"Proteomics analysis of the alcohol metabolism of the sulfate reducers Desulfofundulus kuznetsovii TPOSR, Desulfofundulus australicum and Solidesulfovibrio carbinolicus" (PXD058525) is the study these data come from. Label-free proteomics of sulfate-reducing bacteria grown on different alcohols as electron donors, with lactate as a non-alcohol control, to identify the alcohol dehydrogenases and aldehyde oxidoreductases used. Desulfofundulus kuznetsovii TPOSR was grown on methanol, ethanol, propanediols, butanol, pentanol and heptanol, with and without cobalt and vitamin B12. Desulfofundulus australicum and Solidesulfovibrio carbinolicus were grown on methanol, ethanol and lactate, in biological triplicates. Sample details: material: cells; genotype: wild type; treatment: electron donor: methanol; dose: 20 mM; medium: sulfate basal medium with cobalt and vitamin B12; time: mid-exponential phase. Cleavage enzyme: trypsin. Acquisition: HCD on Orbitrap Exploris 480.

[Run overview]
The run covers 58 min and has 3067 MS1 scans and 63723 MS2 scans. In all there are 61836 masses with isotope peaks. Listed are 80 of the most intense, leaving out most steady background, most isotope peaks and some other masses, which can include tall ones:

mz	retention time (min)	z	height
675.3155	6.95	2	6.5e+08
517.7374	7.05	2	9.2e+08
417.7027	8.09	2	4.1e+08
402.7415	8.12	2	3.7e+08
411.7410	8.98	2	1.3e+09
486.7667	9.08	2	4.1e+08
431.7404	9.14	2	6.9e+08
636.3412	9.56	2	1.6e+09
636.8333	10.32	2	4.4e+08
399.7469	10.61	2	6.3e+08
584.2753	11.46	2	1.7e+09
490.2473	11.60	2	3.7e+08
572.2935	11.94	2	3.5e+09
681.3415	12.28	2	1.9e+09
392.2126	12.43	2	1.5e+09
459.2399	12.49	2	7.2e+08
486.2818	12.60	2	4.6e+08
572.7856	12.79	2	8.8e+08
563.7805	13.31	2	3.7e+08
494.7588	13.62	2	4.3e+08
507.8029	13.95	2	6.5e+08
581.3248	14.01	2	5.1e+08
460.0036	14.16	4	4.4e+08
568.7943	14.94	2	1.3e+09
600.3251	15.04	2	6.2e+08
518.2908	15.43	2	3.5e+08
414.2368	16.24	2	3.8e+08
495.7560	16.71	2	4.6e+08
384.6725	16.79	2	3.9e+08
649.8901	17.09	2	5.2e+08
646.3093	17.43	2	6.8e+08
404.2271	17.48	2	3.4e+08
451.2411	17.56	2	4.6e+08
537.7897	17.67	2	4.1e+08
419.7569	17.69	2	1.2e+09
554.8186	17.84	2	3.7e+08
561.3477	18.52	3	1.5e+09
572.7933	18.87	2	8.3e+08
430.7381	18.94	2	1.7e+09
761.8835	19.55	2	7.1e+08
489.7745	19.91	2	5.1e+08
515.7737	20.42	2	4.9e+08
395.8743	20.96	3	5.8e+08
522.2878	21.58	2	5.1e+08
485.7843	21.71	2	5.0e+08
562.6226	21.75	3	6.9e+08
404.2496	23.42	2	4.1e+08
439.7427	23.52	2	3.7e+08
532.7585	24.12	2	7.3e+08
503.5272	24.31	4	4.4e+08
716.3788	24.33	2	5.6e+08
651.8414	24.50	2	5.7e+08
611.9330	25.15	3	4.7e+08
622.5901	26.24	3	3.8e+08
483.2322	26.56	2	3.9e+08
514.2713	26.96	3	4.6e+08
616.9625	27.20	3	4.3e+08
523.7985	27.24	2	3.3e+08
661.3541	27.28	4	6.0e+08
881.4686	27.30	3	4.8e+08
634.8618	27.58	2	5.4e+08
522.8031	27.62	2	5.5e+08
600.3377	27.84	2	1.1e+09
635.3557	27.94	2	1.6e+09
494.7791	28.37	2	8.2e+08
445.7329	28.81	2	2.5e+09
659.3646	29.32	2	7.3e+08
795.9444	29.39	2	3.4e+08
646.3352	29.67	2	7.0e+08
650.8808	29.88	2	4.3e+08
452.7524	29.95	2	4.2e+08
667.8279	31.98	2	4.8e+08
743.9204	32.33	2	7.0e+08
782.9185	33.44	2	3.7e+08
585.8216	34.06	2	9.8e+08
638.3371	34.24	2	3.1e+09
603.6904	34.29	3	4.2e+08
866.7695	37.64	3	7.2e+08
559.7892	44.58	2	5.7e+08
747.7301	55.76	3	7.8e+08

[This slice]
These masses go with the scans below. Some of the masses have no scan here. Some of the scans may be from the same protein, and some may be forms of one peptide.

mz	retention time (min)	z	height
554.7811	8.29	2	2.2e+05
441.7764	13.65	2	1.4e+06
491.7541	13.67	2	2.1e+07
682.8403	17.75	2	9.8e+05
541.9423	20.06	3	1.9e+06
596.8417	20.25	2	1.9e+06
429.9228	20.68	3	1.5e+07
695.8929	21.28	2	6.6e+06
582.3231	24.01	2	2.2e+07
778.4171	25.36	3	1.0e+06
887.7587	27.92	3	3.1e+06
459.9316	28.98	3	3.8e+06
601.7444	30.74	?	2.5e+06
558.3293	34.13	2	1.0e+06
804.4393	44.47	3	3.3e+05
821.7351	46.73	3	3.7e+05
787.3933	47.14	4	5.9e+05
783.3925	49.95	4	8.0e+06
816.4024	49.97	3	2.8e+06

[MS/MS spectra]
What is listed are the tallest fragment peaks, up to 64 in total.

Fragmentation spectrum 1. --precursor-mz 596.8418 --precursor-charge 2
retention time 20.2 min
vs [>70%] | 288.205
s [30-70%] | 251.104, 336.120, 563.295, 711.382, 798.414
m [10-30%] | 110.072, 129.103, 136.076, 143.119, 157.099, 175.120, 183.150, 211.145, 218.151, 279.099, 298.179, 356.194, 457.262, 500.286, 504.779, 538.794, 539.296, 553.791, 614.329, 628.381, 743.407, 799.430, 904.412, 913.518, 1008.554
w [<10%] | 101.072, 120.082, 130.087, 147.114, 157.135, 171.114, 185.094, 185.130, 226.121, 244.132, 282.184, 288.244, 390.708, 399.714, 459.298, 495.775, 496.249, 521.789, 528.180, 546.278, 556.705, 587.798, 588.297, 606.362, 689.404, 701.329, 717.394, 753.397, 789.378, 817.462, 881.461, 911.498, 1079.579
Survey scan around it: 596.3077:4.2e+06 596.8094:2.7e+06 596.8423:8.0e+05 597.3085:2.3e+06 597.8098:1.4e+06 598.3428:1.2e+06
Candidate peptides:
1) IAPLSPPSTGPR | 99%
From: Small-conductance mechanosensitive channel (C3Y92_12460, A0A4V0YQZ2, Solidesulfovibrio carbinolicus)
Ions assigned:
* 711.38 = y7+
* 798.41 = y8+
* 504.78 = y10++
* 356.19 = y7++
* 175.12 = y1+
* 298.18 = internal-PLS
* 1008.55 = y10+
* 614.33 = y6+
* 911.50 = y9+
* 185.13 = b2+
* 399.71 = y8++
* 390.71 = y8-H2O++
* 157.14 = a2+
* 495.78 = y10-H2O++
* 282.18 = b3+
* 1079.58 = y11+
Probably mixed in: DYGLDKPDIR/2 at m/z 596.31, with b2+ 279.10, y2+ 288.21, b3+ 336.12, y4+ 500.29, y5+ 628.38, y6+ 743.41, b7+ 789.38, b8+ 904.41, y8+ 913.52

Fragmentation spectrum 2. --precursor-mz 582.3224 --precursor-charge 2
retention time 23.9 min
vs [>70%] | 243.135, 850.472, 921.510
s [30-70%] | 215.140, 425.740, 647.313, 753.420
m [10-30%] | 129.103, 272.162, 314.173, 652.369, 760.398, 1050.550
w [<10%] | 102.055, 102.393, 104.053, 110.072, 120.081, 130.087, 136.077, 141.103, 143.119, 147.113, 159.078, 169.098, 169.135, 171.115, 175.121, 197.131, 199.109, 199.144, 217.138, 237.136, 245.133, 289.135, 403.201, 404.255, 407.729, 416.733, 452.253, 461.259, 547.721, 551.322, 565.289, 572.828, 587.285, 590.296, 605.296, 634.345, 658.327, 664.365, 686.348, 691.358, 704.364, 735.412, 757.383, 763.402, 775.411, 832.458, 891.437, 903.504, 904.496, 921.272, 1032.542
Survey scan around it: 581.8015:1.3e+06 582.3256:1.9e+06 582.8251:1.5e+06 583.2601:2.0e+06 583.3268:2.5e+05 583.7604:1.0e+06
Candidate peptides:
1) LEAPTTFGTVK | 99%
From: Iron-sulfur cluster assembly scaffold protein (C3Y92_04260, A0A4P6HI67, Solidesulfovibrio carbinolicus)
Ions assigned:
* 243.14 = b2+
* 850.47 = y8+
* 921.51 = y9+
* 215.14 = a2+
* 425.74 = y8++
* 753.42 = y7+
* 652.37 = y6+
* 760.40 = b7+
* 314.17 = b3+
* 1050.55 = y10+
* 129.10 = y1-H2O+
* 551.32 = y5+
* 461.26 = y9++
* 404.26 = y4+
* 147.11 = y1+
* 832.46 = y8-H2O+
* 159.08 = internal-GT
* 120.08 = immonium F
* 169.10 = internal-AP
* 141.10 = internal-AP-CO
* 903.50 = y9-H2O+
* 102.06 = immonium E
* 199.11 = internal-PT
* 171.12 = internal-PT-CO
* 416.73 = y8-H2O++
* 130.09 = y1-NH3+
* 1032.54 = y10-H2O+
* 605.30 = internal-PTTFGT
* 452.25 = y9-H2O++
* 735.41 = y7-H2O+

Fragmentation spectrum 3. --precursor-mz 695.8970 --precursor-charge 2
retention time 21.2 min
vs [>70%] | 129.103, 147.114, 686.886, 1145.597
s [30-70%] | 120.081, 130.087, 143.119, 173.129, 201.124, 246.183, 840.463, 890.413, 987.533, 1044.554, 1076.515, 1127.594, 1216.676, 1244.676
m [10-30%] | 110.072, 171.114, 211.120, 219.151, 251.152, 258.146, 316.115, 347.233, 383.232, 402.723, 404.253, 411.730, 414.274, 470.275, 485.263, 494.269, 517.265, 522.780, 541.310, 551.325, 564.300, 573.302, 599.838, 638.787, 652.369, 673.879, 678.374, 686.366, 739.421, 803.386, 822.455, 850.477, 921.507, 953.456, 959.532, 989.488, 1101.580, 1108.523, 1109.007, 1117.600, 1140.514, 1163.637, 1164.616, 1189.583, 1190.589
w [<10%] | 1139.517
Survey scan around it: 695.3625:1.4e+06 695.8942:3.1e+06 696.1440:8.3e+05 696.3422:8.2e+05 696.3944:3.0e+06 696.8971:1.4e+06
Against scan 2, the neutral mass is about 227.15 Da heavier. The peaks in common include that scan's y1+, y4+, y5+, y6+, y8+ and y9+. Shifted by that mass: that scan's b2+ to 470.28 (b4+ here), b3+ to 541.31 (b5+ here), b7+ to 987.53 (b9+ here).
Candidate peptides:
1) ARLEAPTTFGTVK | 90%
From: Iron-sulfur cluster assembly scaffold protein (C3Y92_04260, A0A4P6HI67, Solidesulfovibrio carbinolicus)
Ions assigned:
* 686.89 = precursor-H2O++
* 129.10 = y1-H2O+
* 147.11 = y1+
* 1145.60 = b11+
* 120.08 = immonium F
* 840.46 = b8+
* 1244.68 = b12+
* 246.18 = y2+
* 1127.59 = b11-H2O+
* 130.09 = y1-NH3+
* 987.53 = b9+
* 1044.55 = b10+
* 1216.68 = a12+
* 850.48 = y8+
* 541.31 = b5+
* 404.25 = y4+
* 522.78 = b10++
* 739.42 = b7+
* 470.28 = b4+
* 1163.64 = y11+
* 551.33 = y5+
* 211.12 = b2-NH3+
* 822.46 = b8-H2O+
* 921.51 = y9+
* 411.73 = b8-H2O++
* 1117.60 = a11+
* 573.30 = b11++
* 564.30 = b11-H2O++
* 959.53 = a9+
* 485.26 = b9-H2O++
* 517.27 = y10-NH3++
* 494.27 = b9++
* 652.37 = y6+
* 347.23 = y3+
* 258.15 = internal-GTV
Probably mixed in: TVISVSPDDTVEK/2 at m/z 695.36, with b2+ 201.12, y7+ 803.39, y8+ 890.41, y9+ 989.49, y10+ 1076.52

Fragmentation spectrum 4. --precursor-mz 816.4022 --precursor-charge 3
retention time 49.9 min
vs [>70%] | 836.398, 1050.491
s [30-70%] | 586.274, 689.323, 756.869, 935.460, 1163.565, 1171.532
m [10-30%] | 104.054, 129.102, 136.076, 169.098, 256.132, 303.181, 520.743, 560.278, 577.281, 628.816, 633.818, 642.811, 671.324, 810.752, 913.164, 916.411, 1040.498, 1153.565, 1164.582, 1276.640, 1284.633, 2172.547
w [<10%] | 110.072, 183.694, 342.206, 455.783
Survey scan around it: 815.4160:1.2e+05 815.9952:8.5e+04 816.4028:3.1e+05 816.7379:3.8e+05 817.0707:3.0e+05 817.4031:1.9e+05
Candidate peptides:
1) PASPDKDTLDMLLDVFEQEQR | 99%
From: Iron-sulfur cluster assembly scaffold protein (C3Y92_04260, A0A4P6HI67, Solidesulfovibrio carbinolicus)
Ions assigned:
* 836.40 = y6+
* 1050.49 = y8+
* 1163.57 = y9+
* 1171.53 = b11+
* 756.87 = b14++
* 689.32 = y5+
* 935.46 = y7+
* 586.27 = b11++
* 520.74 = b10++
* 642.81 = b12++
* 1040.50 = b10+
* 169.10 = b2+
* 256.13 = b3+
* 560.28 = y4+
* 1284.63 = b12+
* 104.05 = immonium M
* 303.18 = y2+
* 1276.64 = y10+
* 342.21 = internal-LLD

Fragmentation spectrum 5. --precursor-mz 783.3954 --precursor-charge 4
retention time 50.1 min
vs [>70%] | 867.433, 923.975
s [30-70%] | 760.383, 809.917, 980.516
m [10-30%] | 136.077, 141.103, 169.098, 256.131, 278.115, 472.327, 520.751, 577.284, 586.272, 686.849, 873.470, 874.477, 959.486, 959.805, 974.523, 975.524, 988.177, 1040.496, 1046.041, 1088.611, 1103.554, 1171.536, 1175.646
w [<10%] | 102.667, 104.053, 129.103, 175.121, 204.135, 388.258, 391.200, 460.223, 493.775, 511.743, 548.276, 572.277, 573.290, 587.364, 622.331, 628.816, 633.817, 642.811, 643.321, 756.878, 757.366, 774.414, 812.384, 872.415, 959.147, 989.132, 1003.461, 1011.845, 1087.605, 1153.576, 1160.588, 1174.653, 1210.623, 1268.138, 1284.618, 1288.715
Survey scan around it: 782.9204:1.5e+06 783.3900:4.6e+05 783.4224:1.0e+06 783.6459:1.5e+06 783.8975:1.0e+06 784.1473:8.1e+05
Compared with scan 4, this peptide measures about 683.37 Da heavier. Shared peaks include that scan's b3+, b10+, b10++, b11+, b11++, b12+, b12++ and b14++.
Candidate peptides:
1) PASPDKDTLDMLLDVFEQEQRDDLIAR | 99%
From: Iron-sulfur cluster assembly scaffold protein (C3Y92_04260, A0A4P6HI67, Solidesulfovibrio carbinolicus)
Ions assigned:
* 867.43 = y14++
* 923.98 = y15++
* 760.38 = y12++
* 809.92 = y13++
* 980.52 = y16++
* 586.27 = b11++
* 520.75 = b10++
* 169.10 = b2+
* 1103.55 = y18++
* 1046.04 = y17++
* 959.49 = y24+++ 13C
* 256.13 = b3+
* 141.10 = a2+
* 1040.50 = b10+
* 1171.54 = b11+
* 686.85 = y11++
* 472.33 = y4+
* 642.81 = b12++
* 756.88 = b14++
* 1284.62 = b12+
* 104.05 = immonium M
* 622.33 = y10++
* 959.15 = y24+++
* 175.12 = y1+
* 1210.62 = y20++
* 1268.14 = y21++
* 493.78 = y8++
* 1011.85 = y26+++
* 812.38 = b8+
* 511.74 = b10-H2O++
Probably mixed in: YNLSLTGDDVVALGK/2 at m/z 782.92, with y2+ 204.14, b2+ 278.12, y4+ 388.26, b3+ 391.20, y9+ 873.47, y10+ 974.52, y11+ 1087.61

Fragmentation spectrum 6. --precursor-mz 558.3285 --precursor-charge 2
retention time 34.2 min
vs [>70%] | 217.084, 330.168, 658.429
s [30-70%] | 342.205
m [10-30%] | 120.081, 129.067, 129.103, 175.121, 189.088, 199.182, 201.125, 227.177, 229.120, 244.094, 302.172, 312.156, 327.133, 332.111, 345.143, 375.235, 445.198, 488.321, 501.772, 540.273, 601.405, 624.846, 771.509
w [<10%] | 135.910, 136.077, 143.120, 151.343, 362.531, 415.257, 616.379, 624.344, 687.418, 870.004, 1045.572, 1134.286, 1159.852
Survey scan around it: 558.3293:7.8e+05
Candidate peptides:
1) AGDTLGLLSLR | 99%
From: Small-conductance mechanosensitive channel (C3Y92_12460, A0A4V0YQZ2, Solidesulfovibrio carbinolicus)
Ions assigned:
* 658.43 = y6+
* 330.17 = internal-DTL
* 771.51 = y7+
* 488.32 = y4+
* 345.14 = b4+
* 175.12 = y1+
* 327.13 = b4-H2O+
* 601.41 = y5+
* 129.07 = b2+
* 312.16 = internal-DTL-H2O
* 244.09 = b3+
* 375.24 = y3+

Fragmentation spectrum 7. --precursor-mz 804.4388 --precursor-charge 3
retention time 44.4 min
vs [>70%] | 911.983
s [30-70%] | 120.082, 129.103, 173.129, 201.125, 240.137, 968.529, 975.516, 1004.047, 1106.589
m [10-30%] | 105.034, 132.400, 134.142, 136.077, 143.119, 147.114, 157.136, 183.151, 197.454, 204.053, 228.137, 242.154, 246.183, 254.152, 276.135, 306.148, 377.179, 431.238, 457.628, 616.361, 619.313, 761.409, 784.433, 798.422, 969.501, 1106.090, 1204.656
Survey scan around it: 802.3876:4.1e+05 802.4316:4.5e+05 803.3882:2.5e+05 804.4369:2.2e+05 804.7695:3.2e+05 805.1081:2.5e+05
Candidate peptides:
1) VTGFALGAVDYITKPFDIQEVK | 90%
From: histidine kinase (C3Y92_06945, A0A4P6HJF4, Solidesulfovibrio carbinolicus)
Ions assigned:
* 911.98 = y16++
* 975.52 = y8+
* 173.13 = a2+
* 129.10 = y1-H2O+
* 968.53 = y17++
* 201.13 = b2+
* 1106.59 = y20++ 13C
* 1004.05 = y18++
* 120.08 = immonium F
* 240.14 = b3-H2O+
* 798.42 = y13++
* 1204.66 = y10+
* 1106.09 = y20++
* 136.08 = immonium Y
* 147.11 = y1+
* 246.18 = y2+
* 276.14 = internal-GFA
* 616.36 = y5+
* 306.15 = internal-TGF
* 228.14 = internal-GAV

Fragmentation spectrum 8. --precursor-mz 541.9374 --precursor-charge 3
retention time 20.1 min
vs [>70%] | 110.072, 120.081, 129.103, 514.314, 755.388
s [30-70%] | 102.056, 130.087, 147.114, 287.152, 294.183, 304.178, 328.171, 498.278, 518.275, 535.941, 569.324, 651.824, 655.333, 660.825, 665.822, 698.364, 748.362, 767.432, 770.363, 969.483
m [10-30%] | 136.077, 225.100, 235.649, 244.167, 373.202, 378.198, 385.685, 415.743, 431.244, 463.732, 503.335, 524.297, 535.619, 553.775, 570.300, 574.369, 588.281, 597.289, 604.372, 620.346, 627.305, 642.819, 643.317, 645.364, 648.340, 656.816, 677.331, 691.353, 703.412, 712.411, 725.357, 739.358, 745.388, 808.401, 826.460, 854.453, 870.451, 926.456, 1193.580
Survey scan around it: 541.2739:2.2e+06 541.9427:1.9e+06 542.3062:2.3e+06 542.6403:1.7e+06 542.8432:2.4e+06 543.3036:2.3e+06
Candidate peptides:
1) FRPPAEGVDHSHFK | 90%
From: Cation:proton antiporter (C3Y92_12770, A0A4P6HLM9, Solidesulfovibrio carbinolicus)
Ions assigned:
* 129.10 = y1-H2O+
* 755.39 = b7+
* 110.07 = immonium H
* 120.08 = immonium F
* 535.94 = precursor-H2O+++
* 147.11 = y1+
* 969.48 = b9+
* 287.15 = b2-NH3+
* 770.36 = y6+
* 651.82 = y12-H2O++
* 569.32 = b5+
* 304.18 = b2+
* 660.83 = y12++
* 665.82 = b12++
* 294.18 = y2+
* 130.09 = y1-NH3+
* 698.36 = b6+
* 655.33 = y5+
* 518.28 = y4+
* 328.17 = y5++
* 102.06 = immonium E
* 926.46 = y8+
* 463.73 = y8++
* 739.36 = b13++
* 1193.58 = b11+
* 656.82 = b12-H2O++
* 597.29 = b11++
* 431.24 = y3+
* 385.69 = y6++
* 553.78 = b10++
* 588.28 = b11-H2O++
* 378.20 = b7++
* 826.46 = a8+
* 225.10 = internal-HS
* 854.45 = b8+

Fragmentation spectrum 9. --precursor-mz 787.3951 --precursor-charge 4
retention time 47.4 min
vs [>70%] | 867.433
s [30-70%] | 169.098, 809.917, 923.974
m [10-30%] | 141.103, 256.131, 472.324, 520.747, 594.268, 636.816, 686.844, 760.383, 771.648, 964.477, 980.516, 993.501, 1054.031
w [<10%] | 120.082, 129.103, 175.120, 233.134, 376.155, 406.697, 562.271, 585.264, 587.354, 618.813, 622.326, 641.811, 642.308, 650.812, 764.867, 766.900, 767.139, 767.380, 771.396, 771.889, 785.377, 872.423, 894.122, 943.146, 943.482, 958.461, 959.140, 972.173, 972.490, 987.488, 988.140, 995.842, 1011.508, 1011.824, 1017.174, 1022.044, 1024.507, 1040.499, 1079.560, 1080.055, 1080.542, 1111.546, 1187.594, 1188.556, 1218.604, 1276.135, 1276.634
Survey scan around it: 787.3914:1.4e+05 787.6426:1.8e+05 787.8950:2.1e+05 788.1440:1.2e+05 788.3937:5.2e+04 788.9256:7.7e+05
Against scan 5, the neutral mass is about 16.00 Da heavier. Shared peaks include scan 5's y4+, y10++, y11++, y12++, y13++, y14++, y15++ and y16++. Shifted by that mass, divided by the ion's charge: that scan's b11++ to 594.27, b12++ to 650.81, b14++ to 764.87, y17++ to 1054.03, y18++ to 1111.55.
Candidate peptides:
1) PASPDKDTLDM(ox)LLDVFEQEQRDDLIAR | 99%
From: Iron-sulfur cluster assembly scaffold protein (C3Y92_04260, A0A4P6HI67, Solidesulfovibrio carbinolicus)
Ions assigned:
* 867.43 = y14++
* 923.97 = y15++
* 169.10 = b2+
* 809.92 = y13++
* 980.52 = y16++
* 760.38 = y12++
* 141.10 = a2+
* 256.13 = b3+
* 594.27 = b11++
* 964.48 = y24+++
* 993.50 = y25+++
* 771.65 = precursor-CH4SO++++ 13C
* 472.32 = y4+
* 1054.03 = y17++
* 686.84 = y11++
* 520.75 = b10++
* 622.33 = y10++
* 650.81 = b12++
* 585.26 = b11-H2O++
* 1111.55 = y18++
* 1040.50 = b10+
* 771.40 = precursor-CH4SO++++
* 120.08 = immonium F
* 764.87 = b14++
* 175.12 = y1+
* 1276.63 = y21++ 13C
* 1017.17 = y26+++
* 642.31 = b12-NH3++
* 1218.60 = y20++
* 587.35 = y5+
* 376.16 = internal-LDM(ox)
* 641.81 = b12-H2O++
* 1276.14 = y21++
* 406.70 = b8++

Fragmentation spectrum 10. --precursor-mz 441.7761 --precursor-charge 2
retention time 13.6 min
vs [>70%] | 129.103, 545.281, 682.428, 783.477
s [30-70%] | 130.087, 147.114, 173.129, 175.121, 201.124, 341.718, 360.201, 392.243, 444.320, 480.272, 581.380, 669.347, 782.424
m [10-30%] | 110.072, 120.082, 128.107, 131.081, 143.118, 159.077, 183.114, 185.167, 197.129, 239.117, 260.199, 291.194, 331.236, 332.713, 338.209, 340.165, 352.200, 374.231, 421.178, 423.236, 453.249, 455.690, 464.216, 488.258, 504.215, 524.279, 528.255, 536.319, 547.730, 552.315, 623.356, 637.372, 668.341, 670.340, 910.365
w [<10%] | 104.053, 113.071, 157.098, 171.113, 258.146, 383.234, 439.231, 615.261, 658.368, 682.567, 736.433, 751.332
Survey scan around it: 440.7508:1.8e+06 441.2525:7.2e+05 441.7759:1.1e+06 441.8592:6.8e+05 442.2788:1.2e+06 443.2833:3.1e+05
Candidate peptides:
1) VTTHLALK | 99%
From: histidine kinase (C3Y92_06945, A0A4P6HJF4, Solidesulfovibrio carbinolicus)
Ions assigned:
* 682.43 = y6+
* 783.48 = y7+
* 129.10 = y1-H2O+
* 147.11 = y1+
* 173.13 = a2+
* 392.24 = y7++
* 130.09 = y1-NH3+
* 581.38 = y5+
* 201.12 = b2+
* 341.72 = y6++
* 444.32 = y4+
* 423.24 = internal-THLA
* 110.07 = immonium H
* 623.36 = b6+
* 291.19 = y5++
* 331.24 = y3+
* 332.71 = y6-H2O++
* 352.20 = internal-THL
* 552.32 = b5+
* 260.20 = y2+
* 183.11 = b2-H2O+
* 453.25 = internal-TTHL
* 340.17 = internal-TTH
* 239.12 = internal-TH
* 439.23 = b4+
* 383.23 = y7-H2O++
* 736.43 = b7+

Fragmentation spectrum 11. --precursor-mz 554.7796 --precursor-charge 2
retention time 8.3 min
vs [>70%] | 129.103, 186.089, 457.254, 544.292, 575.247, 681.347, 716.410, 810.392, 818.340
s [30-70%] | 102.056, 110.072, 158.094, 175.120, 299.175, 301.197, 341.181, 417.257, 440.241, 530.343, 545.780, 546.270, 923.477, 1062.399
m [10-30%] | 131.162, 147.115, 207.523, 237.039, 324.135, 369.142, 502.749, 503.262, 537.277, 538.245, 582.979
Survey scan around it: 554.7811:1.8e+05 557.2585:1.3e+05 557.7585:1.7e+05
Candidate peptides:
1) NAIEHSPAGGR | 99%
From: histidine kinase (C3Y92_06945, A0A4P6HJF4, Solidesulfovibrio carbinolicus)
Ions assigned:
* 810.39 = y8+
* 544.29 = y6+
* 186.09 = b2+
* 681.35 = y7+
* 457.25 = y5+
* 175.12 = y1+
* 158.09 = a2+
* 299.18 = b3+
* 923.48 = y9+
* 110.07 = immonium H
* 341.18 = y7++
* 102.06 = immonium E
* 545.78 = precursor-H2O++
* 546.27 = precursor-NH3++
Probably mixed in: TRSDDQDEDAINKR/3 at m/z 554.93, with y3+ 417.26, y4+ 530.34, b5+ 575.25, y6+ 716.41, b7+ 818.34, b9+ 1062.40

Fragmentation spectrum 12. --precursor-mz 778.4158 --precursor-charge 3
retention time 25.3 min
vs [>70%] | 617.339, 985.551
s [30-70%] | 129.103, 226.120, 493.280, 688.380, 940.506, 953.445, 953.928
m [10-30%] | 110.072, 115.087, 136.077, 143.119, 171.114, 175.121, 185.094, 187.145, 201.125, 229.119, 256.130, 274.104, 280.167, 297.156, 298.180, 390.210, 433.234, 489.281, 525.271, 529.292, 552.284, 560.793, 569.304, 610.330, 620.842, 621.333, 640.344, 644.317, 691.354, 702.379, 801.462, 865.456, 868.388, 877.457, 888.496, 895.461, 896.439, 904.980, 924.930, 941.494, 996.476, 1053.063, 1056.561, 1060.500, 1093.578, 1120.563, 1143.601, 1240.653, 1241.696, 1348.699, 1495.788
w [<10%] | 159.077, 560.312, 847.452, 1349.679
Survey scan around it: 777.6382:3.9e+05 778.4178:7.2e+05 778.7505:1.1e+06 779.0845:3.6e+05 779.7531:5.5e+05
Candidate peptides:
1) DLPQAGGAKPSAPSAPSLAGAVAGSR | 99%
From: Small-conductance mechanosensitive channel (C3Y92_12460, A0A4V0YQZ2, Solidesulfovibrio carbinolicus)
Ions assigned:
* 985.55 = y11+
* 617.34 = y7+
* 688.38 = y8+
* 493.28 = y11++
* 226.12 = internal-PQ
* 940.51 = y22++
* 888.50 = y10+
* 390.21 = y4+
* 1240.65 = y14+
* 201.13 = a2+
* 489.28 = y5+
* 801.46 = y9+
* 904.98 = y21++
* 702.38 = y24+++
* 620.84 = y14++
* 1348.70 = b15+
* 297.16 = internal-PQA
* 1053.06 = y24++
* 185.09 = internal-PS
* 143.12 = internal-AV-CO
* 175.12 = y1+
* 525.27 = b5+
* 298.18 = a3+
* 1093.58 = b12+
* 1143.60 = y13+
* 691.35 = y16-NH3++
* 256.13 = internal-PSA
* 1495.79 = y17+
* 229.12 = b2+
* 171.11 = internal-AV
* 1056.56 = y12+
* 560.31 = y6+
* 159.08 = internal-SA

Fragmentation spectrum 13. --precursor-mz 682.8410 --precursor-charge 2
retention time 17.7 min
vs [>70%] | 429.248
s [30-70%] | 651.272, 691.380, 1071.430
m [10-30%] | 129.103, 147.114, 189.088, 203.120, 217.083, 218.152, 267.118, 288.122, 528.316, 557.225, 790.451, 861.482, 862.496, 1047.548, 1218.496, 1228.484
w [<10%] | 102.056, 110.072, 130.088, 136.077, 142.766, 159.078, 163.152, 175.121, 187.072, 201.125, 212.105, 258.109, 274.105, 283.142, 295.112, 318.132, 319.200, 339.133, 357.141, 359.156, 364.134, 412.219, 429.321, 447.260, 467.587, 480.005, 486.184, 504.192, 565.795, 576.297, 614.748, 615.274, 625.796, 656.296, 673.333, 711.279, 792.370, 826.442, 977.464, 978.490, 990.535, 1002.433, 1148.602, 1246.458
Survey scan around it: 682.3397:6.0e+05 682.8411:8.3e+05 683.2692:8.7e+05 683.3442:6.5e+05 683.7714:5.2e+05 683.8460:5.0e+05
Candidate peptides:
1) SETGEAVYVPNAK | 99%
From: Small-conductance mechanosensitive channel (C3Y92_12460, A0A4V0YQZ2, Solidesulfovibrio carbinolicus)
Ions assigned:
* 429.25 = y4+
* 691.38 = y6+
* 861.48 = y8+
* 217.08 = b2+
* 790.45 = y7+
* 528.32 = y5+
* 147.11 = y1+
* 189.09 = a2+
* 1047.55 = y10+
* 557.23 = b6-H2O+
* 129.10 = y1-H2O+
* 218.15 = y2+
* 288.12 = internal-ETG
* 136.08 = immonium Y
* 1148.60 = y11+
* 258.11 = internal-GEA
* 318.13 = b3+
* 102.06 = immonium E
* 990.54 = y9+
* 359.16 = internal-TGEA
* 357.14 = b4-H2O+
* 412.22 = y4-NH3+
* 212.11 = internal-PN
* 283.14 = internal-PNA
* 656.30 = b7-H2O+
* 130.09 = y1-NH3+
* 486.18 = b5-H2O+
* 504.19 = b5+
* 187.07 = internal-GE
* 159.08 = internal-TG
* 565.80 = y11-H2O++
* 201.13 = y2-NH3+

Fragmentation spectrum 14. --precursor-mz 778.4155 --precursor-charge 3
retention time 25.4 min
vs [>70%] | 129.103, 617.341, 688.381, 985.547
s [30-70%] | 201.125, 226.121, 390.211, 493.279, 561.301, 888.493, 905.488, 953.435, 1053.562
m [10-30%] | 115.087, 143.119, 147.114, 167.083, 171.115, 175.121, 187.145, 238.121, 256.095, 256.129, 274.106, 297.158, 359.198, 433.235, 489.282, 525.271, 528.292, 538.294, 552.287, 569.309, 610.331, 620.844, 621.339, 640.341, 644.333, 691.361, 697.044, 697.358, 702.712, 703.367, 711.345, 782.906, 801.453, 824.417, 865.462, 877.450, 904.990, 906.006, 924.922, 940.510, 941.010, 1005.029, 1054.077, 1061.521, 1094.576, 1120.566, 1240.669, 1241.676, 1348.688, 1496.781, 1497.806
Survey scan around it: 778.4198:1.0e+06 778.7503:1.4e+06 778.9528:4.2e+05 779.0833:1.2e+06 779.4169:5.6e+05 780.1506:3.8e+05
Same precursor as scan 12 and at about the same time. The peaks in common include that scan's y9+, y10+, y11+, y11++, y14+, y14++, y21++ and y22++.
Candidate peptides:
1) DLPQAGGAKPSAPSAPSLAGAVAGSR | 90%
From: Small-conductance mechanosensitive channel (C3Y92_12460, A0A4V0YQZ2, Solidesulfovibrio carbinolicus)
Ions assigned:
* 985.55 = y11+
* 617.34 = y7+
* 688.38 = y8+
* 493.28 = y11++
* 201.13 = a2+
* 888.49 = y10+
* 390.21 = y4+
* 941.01 = y22++ 13C
* 801.45 = y9+
* 1241.68 = y14+ 13C
* 489.28 = y5+
* 1348.69 = b15+
* 1240.67 = y14+
* 175.12 = y1+
* 297.16 = internal-PQA
* 256.13 = internal-PSA
* 691.36 = y16-NH3++
* 620.84 = y14++
* 940.51 = y22++
* 525.27 = b5+
* 238.12 = internal-PSA-H2O
* 904.99 = y21++

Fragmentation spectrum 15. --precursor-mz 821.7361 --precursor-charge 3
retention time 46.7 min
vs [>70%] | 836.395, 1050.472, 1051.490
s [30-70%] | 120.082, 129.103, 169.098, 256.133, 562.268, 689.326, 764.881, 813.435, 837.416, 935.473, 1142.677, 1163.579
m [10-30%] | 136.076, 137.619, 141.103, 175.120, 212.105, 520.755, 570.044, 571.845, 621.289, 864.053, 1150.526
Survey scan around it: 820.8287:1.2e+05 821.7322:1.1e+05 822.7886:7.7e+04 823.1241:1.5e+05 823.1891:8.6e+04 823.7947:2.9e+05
Compared with scan 4, the neutral mass is about 16.00 Da heavier. Recurring here: that scan's b2+, b3+, b10++, y5+, y6+, y7+, y8+ and y9+. Shifted by that mass, divided by the ion's charge: scan 4's b14++ to 764.88.
Candidate peptides:
1) PASPDKDTLDM(ox)LLDVFEQEQR | 90%
From: Iron-sulfur cluster assembly scaffold protein (C3Y92_04260, A0A4P6HI67, Solidesulfovibrio carbinolicus)
Ions assigned:
* 1050.47 = y8+
* 836.40 = y6+
* 120.08 = immonium F
* 935.47 = y7+
* 689.33 = y5+
* 764.88 = b14++
* 169.10 = b2+
* 256.13 = b3+
* 1163.58 = y9+
* 141.10 = a2+
* 175.12 = y1+
* 520.76 = b10++

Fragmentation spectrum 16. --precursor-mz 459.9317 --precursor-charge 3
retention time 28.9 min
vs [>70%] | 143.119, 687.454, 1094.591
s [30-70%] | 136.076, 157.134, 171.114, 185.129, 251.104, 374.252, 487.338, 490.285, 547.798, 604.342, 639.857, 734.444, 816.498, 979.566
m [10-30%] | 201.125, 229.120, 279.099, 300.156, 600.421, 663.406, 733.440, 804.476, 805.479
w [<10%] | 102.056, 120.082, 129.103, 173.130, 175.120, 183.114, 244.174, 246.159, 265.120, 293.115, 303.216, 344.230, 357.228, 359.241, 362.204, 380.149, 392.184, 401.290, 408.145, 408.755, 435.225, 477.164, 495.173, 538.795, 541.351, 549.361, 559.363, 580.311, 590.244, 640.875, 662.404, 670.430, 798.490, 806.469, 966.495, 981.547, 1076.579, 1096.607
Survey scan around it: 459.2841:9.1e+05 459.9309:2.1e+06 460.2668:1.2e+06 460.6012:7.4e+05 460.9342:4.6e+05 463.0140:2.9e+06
Candidate peptides: none found

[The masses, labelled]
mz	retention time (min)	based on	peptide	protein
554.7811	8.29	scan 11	NAIEHSPAGGR	histidine kinase (A0A4P6HJF4)
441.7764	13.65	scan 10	VTTHLALK	histidine kinase (A0A4P6HJF4)
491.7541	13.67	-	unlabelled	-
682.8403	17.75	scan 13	SETGEAVYVPNAK	Small-conductance mechanosensitive channel (A0A4V0YQZ2)
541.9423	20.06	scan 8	FRPPAEGVDHSHFK	Cation:proton antiporter (A0A4P6HLM9)
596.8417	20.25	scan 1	IAPLSPPSTGPR	Small-conductance mechanosensitive channel (A0A4V0YQZ2)
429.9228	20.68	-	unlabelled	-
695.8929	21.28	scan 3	ARLEAPTTFGTVK	Iron-sulfur cluster assembly scaffold protein (A0A4P6HI67)
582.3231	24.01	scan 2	LEAPTTFGTVK	Iron-sulfur cluster assembly scaffold protein (A0A4P6HI67)
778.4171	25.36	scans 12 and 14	DLPQAGGAKPSAPSAPSLAGAVAGSR	Small-conductance mechanosensitive channel (A0A4V0YQZ2)
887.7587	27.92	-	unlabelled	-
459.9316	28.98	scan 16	unlabelled	-
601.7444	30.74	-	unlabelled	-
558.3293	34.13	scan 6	AGDTLGLLSLR	Small-conductance mechanosensitive channel (A0A4V0YQZ2)
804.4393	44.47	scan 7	VTGFALGAVDYITKPFDIQEVK	histidine kinase (A0A4P6HJF4)
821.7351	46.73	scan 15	PASPDKDTLDM(ox)LLDVFEQEQR	Iron-sulfur cluster assembly scaffold protein (A0A4P6HI67)
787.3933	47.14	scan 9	PASPDKDTLDM(ox)LLDVFEQEQRDDLIAR	Iron-sulfur cluster assembly scaffold protein (A0A4P6HI67)
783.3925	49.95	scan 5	PASPDKDTLDMLLDVFEQEQRDDLIAR	Iron-sulfur cluster assembly scaffold protein (A0A4P6HI67)
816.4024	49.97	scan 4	PASPDKDTLDMLLDVFEQEQR	Iron-sulfur cluster assembly scaffold protein (A0A4P6HI67)

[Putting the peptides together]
- Scans 1, 6, 12, 13 and 14: 4 peptides of Small-conductance mechanosensitive channel (C3Y92_12460, A0A4V0YQZ2, Solidesulfovibrio carbinolicus). These scans cover residues 50-60, 142-179 and 272-284 of its 311 residues.
- Scans 2, 3, 4, 5, 9 and 15: 4 peptides of Iron-sulfur cluster assembly scaffold protein (C3Y92_04260, A0A4P6HI67, Solidesulfovibrio carbinolicus). These scans cover residues 2-28 and 44-56 of its 164 residues.
- Scans 7, 10 and 11: 3 peptides of histidine kinase (C3Y92_06945, A0A4P6HJF4, Solidesulfovibrio carbinolicus). These scans cover residues 106-127, 130-137 and 289-299 of its 382 residues.